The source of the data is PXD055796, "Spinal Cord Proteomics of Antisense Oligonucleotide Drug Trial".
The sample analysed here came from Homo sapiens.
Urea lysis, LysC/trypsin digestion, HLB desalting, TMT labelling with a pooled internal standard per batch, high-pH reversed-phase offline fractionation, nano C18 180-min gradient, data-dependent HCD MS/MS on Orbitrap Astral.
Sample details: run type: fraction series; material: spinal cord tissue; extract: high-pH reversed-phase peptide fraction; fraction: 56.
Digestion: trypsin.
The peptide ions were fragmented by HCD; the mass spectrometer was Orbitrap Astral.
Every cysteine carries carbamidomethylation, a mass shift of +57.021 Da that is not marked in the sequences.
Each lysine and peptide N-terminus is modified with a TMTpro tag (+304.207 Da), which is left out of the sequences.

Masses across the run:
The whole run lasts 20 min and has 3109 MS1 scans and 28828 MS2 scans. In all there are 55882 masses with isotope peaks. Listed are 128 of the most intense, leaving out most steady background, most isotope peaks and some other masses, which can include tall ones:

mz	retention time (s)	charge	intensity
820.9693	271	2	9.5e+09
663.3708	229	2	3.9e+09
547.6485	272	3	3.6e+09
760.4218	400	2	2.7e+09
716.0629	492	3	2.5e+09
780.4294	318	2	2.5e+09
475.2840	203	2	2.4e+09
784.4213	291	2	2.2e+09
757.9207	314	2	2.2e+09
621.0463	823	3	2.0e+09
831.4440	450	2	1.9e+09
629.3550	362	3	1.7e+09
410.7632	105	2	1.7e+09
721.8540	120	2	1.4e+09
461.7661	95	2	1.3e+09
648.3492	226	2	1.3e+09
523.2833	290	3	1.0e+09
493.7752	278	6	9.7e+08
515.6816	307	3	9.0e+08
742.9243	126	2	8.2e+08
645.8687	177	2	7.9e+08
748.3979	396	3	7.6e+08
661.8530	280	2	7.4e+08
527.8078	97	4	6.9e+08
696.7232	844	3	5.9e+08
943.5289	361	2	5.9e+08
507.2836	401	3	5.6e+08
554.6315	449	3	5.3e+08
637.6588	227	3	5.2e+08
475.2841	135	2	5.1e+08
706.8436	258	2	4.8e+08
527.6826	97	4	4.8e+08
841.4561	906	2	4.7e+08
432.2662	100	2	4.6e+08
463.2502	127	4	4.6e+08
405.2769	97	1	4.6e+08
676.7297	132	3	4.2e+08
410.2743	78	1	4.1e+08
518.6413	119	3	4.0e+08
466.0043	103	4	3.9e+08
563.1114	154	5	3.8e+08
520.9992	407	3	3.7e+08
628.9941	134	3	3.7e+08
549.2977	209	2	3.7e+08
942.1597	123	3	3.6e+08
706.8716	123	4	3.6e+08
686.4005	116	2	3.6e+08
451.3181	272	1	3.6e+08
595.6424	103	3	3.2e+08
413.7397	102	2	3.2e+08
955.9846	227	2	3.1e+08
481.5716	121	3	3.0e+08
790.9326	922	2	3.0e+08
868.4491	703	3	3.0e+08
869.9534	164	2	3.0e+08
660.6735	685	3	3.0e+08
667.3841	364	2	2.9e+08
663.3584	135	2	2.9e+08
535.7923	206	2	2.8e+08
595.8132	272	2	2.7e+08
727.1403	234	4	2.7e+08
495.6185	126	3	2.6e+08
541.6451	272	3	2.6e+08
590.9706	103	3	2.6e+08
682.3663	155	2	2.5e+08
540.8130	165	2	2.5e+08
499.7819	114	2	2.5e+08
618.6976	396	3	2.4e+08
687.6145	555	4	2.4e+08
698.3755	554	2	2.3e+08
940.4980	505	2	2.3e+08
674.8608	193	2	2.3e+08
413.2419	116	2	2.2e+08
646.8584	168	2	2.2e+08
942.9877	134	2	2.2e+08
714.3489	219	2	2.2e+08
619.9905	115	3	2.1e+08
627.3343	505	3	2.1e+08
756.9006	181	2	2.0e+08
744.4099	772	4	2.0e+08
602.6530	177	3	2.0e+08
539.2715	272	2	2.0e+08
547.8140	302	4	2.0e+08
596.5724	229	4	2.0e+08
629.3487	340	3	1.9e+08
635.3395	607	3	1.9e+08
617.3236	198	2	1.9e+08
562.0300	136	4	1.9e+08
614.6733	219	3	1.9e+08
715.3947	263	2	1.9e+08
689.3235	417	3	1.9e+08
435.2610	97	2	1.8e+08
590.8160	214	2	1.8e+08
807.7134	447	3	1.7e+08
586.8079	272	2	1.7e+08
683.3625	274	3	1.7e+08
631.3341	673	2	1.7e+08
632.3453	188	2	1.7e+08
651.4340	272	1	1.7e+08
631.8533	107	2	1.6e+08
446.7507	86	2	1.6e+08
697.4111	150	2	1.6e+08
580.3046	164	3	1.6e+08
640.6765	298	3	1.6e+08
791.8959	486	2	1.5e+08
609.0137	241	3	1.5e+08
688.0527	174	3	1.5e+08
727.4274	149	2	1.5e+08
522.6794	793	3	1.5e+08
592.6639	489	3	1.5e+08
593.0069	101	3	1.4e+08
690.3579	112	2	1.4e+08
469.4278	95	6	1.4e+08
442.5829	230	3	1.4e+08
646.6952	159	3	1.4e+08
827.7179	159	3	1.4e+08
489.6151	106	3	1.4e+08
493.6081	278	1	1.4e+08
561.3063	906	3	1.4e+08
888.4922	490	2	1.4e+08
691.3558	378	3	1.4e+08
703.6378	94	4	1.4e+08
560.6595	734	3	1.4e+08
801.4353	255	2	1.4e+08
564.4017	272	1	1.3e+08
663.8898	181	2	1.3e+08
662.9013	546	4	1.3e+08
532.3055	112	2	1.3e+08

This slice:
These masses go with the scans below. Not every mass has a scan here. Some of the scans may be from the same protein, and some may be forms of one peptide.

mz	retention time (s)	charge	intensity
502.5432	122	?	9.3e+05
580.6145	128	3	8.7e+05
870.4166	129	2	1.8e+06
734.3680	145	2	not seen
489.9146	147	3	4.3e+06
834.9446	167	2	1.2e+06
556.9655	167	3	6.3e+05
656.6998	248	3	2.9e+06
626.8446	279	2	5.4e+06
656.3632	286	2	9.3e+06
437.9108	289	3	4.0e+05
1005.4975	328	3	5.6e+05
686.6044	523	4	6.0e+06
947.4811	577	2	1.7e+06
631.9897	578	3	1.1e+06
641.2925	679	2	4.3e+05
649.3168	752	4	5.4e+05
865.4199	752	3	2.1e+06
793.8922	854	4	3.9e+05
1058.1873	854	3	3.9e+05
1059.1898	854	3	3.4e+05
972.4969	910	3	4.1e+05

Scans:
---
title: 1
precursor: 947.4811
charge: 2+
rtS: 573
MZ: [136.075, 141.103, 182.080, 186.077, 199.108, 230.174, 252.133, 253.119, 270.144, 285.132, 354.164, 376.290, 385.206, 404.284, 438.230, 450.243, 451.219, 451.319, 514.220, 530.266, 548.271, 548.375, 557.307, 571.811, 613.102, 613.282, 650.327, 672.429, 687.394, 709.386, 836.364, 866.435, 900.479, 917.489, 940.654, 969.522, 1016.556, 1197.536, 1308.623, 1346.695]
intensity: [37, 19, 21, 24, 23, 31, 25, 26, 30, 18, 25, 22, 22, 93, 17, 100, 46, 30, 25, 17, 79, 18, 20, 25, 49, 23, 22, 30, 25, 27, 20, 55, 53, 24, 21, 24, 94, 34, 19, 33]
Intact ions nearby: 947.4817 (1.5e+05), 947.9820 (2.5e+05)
What it could be:
#1 VPADTEVVCAPPTAY | 0.99
Protein: Triosephosphate isomerase (TPI1, P60174)
Ions assigned: 182.080 y1, 253.119 y2, 354.164 y3, 451.219 y4, 548.271 y5, 404.284 b1, 687.394 b4, 917.489 b6, 1016.556 b7, 1346.695 b10, 530.266 y5-H2O, 376.290 a1, 199.108 int PT, 252.133 int PTA-H2O, 270.144 int PTA, 613.282 int PADTEV, 136.075 imm(Y)

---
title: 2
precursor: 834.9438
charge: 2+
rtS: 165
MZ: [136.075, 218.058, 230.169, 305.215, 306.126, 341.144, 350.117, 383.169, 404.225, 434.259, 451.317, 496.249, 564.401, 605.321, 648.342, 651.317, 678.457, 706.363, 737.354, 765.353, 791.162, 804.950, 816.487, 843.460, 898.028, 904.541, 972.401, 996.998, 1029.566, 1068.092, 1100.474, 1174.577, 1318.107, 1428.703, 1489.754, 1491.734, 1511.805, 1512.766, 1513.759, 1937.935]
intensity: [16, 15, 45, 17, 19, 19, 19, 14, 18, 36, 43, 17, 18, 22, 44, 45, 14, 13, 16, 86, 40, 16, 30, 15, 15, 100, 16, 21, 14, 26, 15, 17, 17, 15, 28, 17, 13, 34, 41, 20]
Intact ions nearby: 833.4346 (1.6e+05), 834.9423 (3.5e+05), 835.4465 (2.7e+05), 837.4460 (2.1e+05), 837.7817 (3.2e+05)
What it could be:
#1 ECGNPENLK | 0.99
Protein: LEM domain-containing protein 2 (LEMD2, Q8NC56)
Ions assigned: 451.317 y1, 564.401 y2, 678.457 y3, 904.541 y5, 434.259 b1, 651.317 b3, 765.353 b4, 737.354 a4, 341.144 int NPE, 305.215 cleaved tag

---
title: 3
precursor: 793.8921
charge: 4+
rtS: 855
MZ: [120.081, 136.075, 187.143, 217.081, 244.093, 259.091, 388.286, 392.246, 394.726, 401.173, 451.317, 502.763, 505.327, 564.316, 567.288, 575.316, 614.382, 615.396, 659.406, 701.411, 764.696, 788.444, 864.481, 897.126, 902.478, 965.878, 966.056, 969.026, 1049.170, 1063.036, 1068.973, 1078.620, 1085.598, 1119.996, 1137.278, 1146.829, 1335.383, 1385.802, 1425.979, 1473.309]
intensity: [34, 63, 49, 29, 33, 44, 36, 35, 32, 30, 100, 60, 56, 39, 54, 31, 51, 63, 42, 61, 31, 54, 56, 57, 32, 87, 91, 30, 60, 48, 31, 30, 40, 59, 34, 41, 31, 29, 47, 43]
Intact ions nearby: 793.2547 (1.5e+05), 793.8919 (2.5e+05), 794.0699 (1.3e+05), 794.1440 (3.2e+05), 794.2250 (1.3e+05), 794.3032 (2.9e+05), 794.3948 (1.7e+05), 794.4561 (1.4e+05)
What it could be:
#1 SLPGESEEMMEEVDQVTLYSYK | 0.90
Protein: Inter-alpha-trypsin inhibitor heavy chain H2 (ITIH2, P19823)
Ions assigned: 451.317 y1, 614.382 y2, 701.411 y3, 864.481 y4, 1078.620 y6, 392.246 b1, 505.327 b2, 659.406 b4, 788.444 b5, 136.075 imm(Y)

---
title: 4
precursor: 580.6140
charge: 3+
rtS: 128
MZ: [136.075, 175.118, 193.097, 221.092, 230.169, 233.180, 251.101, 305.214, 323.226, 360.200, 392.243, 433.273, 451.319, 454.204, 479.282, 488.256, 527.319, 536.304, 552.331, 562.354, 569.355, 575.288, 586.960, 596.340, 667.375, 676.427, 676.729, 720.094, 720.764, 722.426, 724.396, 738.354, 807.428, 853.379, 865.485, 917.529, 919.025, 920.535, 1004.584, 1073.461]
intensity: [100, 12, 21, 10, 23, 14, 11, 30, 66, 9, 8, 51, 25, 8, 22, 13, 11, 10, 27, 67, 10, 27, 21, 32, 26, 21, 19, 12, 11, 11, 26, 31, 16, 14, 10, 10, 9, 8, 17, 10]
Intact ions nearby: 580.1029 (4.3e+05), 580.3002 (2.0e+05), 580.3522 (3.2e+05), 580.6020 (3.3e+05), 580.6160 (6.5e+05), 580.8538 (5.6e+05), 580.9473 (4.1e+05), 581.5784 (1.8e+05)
What it could be:
#1 QYAGYDYSQQGR | 0.99
Protein: Protein YIPF5 (YIPF5, Q969M3)
Ions assigned: 175.118 y1, 360.200 y3, 488.256 y4, 575.288 y5, 738.354 y6, 853.379 y7, 1073.461 y9, 433.273 b1, 596.340 b2, 667.375 b3, 724.396 b4, 136.075 imm(Y), 305.214 cleaved tag

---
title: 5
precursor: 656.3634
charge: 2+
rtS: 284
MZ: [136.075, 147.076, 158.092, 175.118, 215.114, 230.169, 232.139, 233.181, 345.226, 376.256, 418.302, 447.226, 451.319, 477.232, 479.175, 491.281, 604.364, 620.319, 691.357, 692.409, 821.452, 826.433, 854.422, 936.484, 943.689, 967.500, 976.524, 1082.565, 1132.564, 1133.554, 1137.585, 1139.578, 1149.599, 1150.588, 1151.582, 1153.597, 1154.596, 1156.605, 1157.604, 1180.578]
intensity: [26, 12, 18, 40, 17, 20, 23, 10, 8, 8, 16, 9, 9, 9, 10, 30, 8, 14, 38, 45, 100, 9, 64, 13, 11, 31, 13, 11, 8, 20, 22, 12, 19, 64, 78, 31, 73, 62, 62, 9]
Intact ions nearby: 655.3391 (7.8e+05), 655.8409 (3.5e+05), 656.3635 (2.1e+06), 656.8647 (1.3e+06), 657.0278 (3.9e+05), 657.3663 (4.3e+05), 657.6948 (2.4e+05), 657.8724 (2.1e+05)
What it could be:
#1 ADEAYLIGR | 0.99
Protein: Pyruvate carboxylase, mitochondrial (PC, P11498)
Ions assigned: 175.118 y1, 232.139 y2, 345.226 y3, 692.409 y6, 821.452 y7, 936.484 y8, 376.256 b1, 491.281 b2, 620.319 b3, 691.357 b4, 854.422 b5, 967.500 b6, 158.092 y1-NH3, 215.114 y2-NH3, 826.433 a5, 477.232 int EAYL, 479.175 int DEAY, 136.075 imm(Y)

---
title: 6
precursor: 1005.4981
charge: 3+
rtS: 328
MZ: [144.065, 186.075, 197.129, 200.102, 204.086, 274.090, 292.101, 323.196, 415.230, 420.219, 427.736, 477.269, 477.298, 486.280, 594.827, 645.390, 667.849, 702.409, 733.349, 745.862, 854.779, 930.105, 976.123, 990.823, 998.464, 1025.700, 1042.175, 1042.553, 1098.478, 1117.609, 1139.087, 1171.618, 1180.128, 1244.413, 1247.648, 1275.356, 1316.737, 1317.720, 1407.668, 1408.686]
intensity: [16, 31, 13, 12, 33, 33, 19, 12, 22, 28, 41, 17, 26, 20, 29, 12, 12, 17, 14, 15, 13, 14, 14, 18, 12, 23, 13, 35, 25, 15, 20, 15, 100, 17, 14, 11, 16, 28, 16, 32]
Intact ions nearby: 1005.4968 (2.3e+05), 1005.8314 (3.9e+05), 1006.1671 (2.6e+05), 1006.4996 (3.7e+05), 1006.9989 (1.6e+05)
What it could be: unidentified

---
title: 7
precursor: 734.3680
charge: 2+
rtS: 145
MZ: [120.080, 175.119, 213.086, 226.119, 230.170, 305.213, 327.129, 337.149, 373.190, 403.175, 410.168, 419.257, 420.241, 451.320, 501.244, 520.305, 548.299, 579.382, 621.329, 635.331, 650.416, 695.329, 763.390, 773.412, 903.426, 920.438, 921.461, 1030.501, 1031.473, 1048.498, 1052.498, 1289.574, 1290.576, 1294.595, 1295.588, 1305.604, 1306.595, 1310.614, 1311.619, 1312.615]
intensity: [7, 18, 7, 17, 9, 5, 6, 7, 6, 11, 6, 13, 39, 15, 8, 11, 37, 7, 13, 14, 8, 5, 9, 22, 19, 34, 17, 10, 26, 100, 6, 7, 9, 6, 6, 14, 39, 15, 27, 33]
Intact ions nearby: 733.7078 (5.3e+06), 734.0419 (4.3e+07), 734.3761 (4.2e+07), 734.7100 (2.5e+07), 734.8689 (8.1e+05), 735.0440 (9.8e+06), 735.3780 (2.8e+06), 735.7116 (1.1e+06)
What it could be:
#1 DQPQFQNMR | 0.99
Protein: UV excision repair protein RAD23 homolog A (RAD23A, P54725)
Ions assigned: 175.119 y1, 695.329 y5, 920.438 y7, 1048.498 y8, 420.241 b1, 548.299 b2, 773.412 b4, 403.175 y3-NH3, 1031.473 y8-NH3, 520.305 a2, 226.119 int QP, 501.244 int QPQF, 120.080 imm(F), 305.213 cleaved tag
Probably co-isolated: NTDQASMPDNTAAQK/3 at m/z 734.04, with 451.320 y1, 579.382 y2, 635.331 b3, 650.416 y3, 763.390 b4, 921.461 b6, 1052.498 b7

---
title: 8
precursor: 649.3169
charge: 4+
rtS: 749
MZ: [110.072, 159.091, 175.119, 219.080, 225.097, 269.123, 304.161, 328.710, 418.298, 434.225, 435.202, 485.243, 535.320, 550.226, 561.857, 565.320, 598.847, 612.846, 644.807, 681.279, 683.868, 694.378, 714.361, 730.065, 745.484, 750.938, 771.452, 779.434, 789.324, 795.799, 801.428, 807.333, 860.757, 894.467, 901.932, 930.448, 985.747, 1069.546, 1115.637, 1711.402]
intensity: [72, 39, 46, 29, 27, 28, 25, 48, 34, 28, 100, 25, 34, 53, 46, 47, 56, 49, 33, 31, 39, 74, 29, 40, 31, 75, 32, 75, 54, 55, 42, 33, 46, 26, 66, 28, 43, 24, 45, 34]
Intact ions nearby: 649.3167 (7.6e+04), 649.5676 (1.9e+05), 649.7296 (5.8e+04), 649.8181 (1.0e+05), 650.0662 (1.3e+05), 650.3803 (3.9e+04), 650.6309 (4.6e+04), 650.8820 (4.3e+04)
What it could be:
#1 IIDVVQDHYVDWEQDMER | 0.99
Protein: LEM domain-containing protein 2 (LEMD2, Q8NC56)
Ions assigned: 175.119 y1, 304.161 y2, 435.202 y3, 550.226 y4, 807.333 y6, 418.298 b1, 745.484 b4, 612.846 b8 2+, 694.378 b9 2+, 801.428 b11 2+, 894.467 b12 2+, 789.324 y6-H2O, 644.807 precursor-H2O 4+, 110.072 imm(H), 159.091 imm(W)

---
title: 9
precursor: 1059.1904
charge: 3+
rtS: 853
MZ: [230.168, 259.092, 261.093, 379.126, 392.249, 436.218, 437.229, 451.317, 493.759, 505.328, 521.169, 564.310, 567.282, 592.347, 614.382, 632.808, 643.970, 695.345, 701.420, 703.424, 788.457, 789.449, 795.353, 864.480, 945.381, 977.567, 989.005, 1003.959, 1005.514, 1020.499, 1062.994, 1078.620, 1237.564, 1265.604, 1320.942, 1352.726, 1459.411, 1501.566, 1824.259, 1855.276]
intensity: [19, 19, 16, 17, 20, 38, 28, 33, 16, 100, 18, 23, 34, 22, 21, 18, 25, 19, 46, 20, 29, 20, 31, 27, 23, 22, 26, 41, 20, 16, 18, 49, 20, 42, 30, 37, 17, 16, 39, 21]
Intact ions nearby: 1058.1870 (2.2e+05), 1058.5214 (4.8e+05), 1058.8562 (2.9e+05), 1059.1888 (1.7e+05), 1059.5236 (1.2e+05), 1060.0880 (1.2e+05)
What it could be:
#1 SLPGESEEMMEEVDQVTLYSYK via the M+3 peak | 0.90
Protein: Inter-alpha-trypsin inhibitor heavy chain H2 (ITIH2, P19823)
Ions assigned: 451.317 y1, 614.382 y2, 701.420 y3, 864.480 y4, 977.567 y5, 1078.620 y6, 1020.499 y14 2+, 392.249 b1, 505.328 b2, 788.457 b5

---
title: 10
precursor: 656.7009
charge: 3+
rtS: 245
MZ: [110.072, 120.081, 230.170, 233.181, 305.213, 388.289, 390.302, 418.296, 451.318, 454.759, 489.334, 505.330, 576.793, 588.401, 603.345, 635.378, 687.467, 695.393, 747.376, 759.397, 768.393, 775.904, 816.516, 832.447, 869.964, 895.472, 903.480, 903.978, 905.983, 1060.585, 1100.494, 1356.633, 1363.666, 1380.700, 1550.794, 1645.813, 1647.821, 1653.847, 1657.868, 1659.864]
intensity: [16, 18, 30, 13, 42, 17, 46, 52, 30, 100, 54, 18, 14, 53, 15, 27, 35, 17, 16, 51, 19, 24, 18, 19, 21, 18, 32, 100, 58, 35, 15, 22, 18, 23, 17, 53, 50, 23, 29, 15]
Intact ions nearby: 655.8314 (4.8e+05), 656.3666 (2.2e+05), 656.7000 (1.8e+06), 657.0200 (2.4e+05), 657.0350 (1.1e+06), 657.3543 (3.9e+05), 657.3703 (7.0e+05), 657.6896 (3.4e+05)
What it could be:
#1 IAVVEEDGREDK | 0.99
Protein: Liprin-alpha-2 (PPFIA2, O75334)
Ions assigned: 451.318 y1, 695.393 y3, 454.759 y5 2+, 576.793 y7 2+, 1380.700 y9, 1550.794 y11, 775.904 y11 2+, 418.296 b1, 489.334 b2, 588.401 b3, 687.467 b4, 816.516 b5, 1060.585 b7, 759.397 b11 2+, 1363.666 y9-NH3, 390.302 a1, 305.213 cleaved tag

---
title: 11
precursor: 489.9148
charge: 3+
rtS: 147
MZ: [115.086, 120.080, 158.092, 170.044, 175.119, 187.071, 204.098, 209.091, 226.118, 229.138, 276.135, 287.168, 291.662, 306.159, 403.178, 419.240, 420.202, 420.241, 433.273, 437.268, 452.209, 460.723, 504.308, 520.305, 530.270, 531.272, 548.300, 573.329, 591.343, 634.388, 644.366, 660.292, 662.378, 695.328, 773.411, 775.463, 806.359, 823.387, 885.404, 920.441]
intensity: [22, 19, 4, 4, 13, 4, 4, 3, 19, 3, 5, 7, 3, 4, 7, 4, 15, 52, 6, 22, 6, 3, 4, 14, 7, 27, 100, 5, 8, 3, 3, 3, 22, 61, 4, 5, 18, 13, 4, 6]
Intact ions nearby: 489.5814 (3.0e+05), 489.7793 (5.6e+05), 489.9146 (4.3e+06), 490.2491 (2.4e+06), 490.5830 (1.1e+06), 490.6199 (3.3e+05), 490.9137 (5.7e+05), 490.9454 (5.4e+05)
The same neutral mass as scan 7, at another charge and at about the same time. The peaks in common include scan 7's b1, b2, b4, y1, y5 and y7.
What it could be:
#1 DQPQFQNMR | 0.99
Protein: UV excision repair protein RAD23 homolog A (RAD23A, P54725)
Ions assigned: 175.119 y1, 306.159 y2, 420.202 y3, 695.328 y5, 823.387 y6, 920.441 y7, 460.723 y7 2+, 420.241 b1, 548.300 b2, 773.411 b4, 158.092 y1-NH3, 403.178 y3-NH3, 806.359 y6-NH3, 452.209 y7-NH3 2+, 531.272 b2-NH3, 520.305 a2, 226.118 int QP, 276.135 int QF, 120.080 imm(F)

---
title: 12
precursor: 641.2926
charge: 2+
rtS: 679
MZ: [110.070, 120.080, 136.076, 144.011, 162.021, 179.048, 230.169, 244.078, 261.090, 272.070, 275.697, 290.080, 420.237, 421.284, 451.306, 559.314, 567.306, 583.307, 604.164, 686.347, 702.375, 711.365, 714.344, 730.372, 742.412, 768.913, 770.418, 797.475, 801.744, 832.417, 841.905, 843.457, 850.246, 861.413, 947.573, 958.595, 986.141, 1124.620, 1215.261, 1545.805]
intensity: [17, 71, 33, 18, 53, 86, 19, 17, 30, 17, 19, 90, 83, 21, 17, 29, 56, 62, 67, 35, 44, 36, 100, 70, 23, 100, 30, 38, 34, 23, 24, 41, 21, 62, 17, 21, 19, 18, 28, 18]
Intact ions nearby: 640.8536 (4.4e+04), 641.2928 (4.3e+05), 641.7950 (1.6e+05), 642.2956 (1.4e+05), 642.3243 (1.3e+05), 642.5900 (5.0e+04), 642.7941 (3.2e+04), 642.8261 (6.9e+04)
What it could be:
#1 DYMFLEC | 0.95
Protein: Serine/threonine-protein phosphatase 2A activator (PTPA, Q15257)
Ions assigned: 179.048 y1, 420.237 b1, 583.307 b2, 714.344 b3, 861.413 b4, 290.080 y2-H2O, 686.347 a3, 120.080 imm(F), 136.076 imm(Y)

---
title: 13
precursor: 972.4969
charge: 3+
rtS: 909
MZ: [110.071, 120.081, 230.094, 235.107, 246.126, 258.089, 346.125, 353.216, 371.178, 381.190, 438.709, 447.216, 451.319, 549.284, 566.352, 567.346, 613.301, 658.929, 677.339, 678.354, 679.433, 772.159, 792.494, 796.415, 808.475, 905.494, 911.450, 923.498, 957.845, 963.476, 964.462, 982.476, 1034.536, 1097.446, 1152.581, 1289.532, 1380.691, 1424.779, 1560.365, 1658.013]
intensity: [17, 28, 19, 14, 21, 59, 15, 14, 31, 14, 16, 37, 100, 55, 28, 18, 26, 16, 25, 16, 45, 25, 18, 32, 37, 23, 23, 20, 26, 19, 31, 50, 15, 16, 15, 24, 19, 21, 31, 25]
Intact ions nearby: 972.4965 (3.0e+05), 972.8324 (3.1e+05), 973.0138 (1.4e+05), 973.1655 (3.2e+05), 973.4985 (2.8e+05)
What it could be:
#1 EDQFSALGLDPCLLEDELDK | 0.99
Protein: Sodium-dependent neutral amino acid transporter SLC6A17 (SLC6A17, Q9H1V8)
Ions assigned: 451.319 y1, 566.352 y2, 679.433 y3, 808.475 y4, 923.498 y5, 549.284 b2, 677.339 b3, 911.450 b5, 982.476 b6, 1152.581 b8, 1380.691 b10, 905.494 y5-H2O, 1034.536 y6-H2O, 964.462 b6-H2O, 230.094 int PC-CO, 235.107 int FS, 258.089 int PC, 613.301 int PCLLE, 120.081 imm(F)

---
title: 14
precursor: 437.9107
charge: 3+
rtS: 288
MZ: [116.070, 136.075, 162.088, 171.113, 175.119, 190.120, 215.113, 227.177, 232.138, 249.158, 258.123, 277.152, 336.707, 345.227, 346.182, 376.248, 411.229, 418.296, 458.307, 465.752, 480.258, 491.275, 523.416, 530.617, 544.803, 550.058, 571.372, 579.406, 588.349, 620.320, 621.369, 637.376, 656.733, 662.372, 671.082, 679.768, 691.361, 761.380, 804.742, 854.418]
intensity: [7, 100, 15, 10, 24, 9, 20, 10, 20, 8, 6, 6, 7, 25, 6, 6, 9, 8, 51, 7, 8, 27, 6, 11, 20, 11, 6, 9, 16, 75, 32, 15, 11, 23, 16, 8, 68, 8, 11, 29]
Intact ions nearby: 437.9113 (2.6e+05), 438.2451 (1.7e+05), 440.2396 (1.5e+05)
The same neutral mass as scan 5, at another charge and at about the same time. Shared peaks include scan 5's b1, b2, b3, b4, b5, y1, y2 and y3.
What it could be:
#1 ADEAYLIGR | 0.99
Protein: Pyruvate carboxylase, mitochondrial (PC, P11498)
Ions assigned: 175.119 y1, 232.138 y2, 345.227 y3, 458.307 y4, 621.369 y5, 411.229 y7 2+, 376.248 b1, 491.275 b2, 620.320 b3, 691.361 b4, 854.418 b5, 215.113 y2-NH3, 171.113 int IG, 227.177 int LI, 249.158 int YL-CO, 277.152 int YL, 136.075 imm(Y)

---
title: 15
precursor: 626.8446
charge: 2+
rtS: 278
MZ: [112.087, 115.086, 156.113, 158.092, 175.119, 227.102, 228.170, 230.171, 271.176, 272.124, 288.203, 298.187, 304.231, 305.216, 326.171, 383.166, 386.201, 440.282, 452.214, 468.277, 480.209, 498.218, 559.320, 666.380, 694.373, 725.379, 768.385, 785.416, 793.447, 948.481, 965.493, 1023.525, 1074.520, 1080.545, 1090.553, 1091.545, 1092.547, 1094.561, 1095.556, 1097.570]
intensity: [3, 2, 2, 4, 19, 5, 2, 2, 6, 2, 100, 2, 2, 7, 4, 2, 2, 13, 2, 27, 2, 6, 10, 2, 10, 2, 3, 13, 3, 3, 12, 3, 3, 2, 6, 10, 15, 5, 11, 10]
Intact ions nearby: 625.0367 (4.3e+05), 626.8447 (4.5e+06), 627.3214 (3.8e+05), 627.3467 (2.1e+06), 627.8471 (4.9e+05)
What it could be:
#1 YPEVGDLR | 0.99
Protein: Transmembrane protein 43 (TMEM43, Q9BTV4)
Ions assigned: 175.119 y1, 288.203 y2, 559.320 y5, 785.416 y7, 468.277 b1, 694.373 b3, 793.447 b4, 965.493 b6, 158.092 y1-NH3, 271.176 y2-NH3, 386.201 y3-NH3, 768.385 y7-NH3, 440.282 a1, 666.380 a3, 227.102 int PE, 272.124 int VGD, 326.171 int PEV, 498.218 int PEVGD, 112.087 imm(R-NH3), 305.216 cleaved tag

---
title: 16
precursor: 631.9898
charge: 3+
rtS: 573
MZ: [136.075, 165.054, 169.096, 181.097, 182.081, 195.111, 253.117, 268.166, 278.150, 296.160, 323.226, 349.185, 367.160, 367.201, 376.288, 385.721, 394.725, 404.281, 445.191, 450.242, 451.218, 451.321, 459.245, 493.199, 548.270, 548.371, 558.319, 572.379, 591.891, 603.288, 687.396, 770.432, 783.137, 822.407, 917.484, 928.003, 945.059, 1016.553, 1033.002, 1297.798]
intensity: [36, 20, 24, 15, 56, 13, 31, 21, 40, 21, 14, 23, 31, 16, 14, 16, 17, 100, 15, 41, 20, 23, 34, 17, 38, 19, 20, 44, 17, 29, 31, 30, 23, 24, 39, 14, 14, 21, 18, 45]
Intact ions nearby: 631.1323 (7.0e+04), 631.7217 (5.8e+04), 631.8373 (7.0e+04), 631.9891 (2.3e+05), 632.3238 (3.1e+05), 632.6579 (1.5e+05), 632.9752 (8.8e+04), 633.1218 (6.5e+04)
Same neutral mass as scan 1, in a different charge state and at about the same time. Recurring here: scan 1's b1, b4, b6, b7, y1, y2, y4 and y5.
What it could be:
#1 VPADTEVVCAPPTAY | 0.99
Protein: Triosephosphate isomerase (TPI1, P60174)
Ions assigned: 182.081 y1, 253.117 y2, 451.218 y4, 548.270 y5, 404.281 b1, 687.396 b4, 917.484 b6, 1016.553 b7, 770.432 b5-H2O, 376.288 a1, 169.096 int PA, 195.111 int PP, 278.150 int PPT-H2O, 296.160 int PPT, 445.191 int DTEV, 136.075 imm(Y)

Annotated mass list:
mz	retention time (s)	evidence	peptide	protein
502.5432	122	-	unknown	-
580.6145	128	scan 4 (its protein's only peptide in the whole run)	QYAGYDYSQQGR	YIPF5 (rests on one peptide)
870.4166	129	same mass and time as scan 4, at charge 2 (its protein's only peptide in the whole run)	QYAGYDYSQQGR	YIPF5 (rests on one peptide)
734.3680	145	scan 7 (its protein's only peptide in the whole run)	DQPQFQNMR	RAD23A (rests on one peptide)
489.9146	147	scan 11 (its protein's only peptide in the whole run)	DQPQFQNMR	RAD23A (rests on one peptide)
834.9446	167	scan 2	ECGNPENLK	LEMD2
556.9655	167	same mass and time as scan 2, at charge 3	ECGNPENLK	LEMD2
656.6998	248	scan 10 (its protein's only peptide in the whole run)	IAVVEEDGREDK	PPFIA2 (rests on one peptide)
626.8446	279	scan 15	YPEVGDLR	TMEM43
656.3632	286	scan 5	ADEAYLIGR	PC
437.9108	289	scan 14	ADEAYLIGR	PC
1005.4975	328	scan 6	unknown	-
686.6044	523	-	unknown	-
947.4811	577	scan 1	VPADTEVVCAPPTAY	TPI1
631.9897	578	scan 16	VPADTEVVCAPPTAY	TPI1
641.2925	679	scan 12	DYMFLEC	PTPA
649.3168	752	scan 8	IIDVVQDHYVDWEQDMER	LEMD2
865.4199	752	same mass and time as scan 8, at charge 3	IIDVVQDHYVDWEQDMER	LEMD2
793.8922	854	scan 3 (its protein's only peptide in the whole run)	SLPGESEEMMEEVDQVTLYSYK	ITIH2 (rests on one peptide)
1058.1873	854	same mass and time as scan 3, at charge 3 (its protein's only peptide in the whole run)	SLPGESEEMMEEVDQVTLYSYK	ITIH2 (rests on one peptide)
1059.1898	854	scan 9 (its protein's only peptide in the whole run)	SLPGESEEMMEEVDQVTLYSYK via the M+3 peak	ITIH2 (rests on one peptide)
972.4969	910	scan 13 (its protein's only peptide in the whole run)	EDQFSALGLDPCLLEDELDK	SLC6A17 (rests on one peptide)

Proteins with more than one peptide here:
- Scans 2 and 8: 2 peptides of LEM domain-containing protein 2 (LEMD2, Q8NC56). These scans cover residues 288-296 and 418-435 of its 503 residues.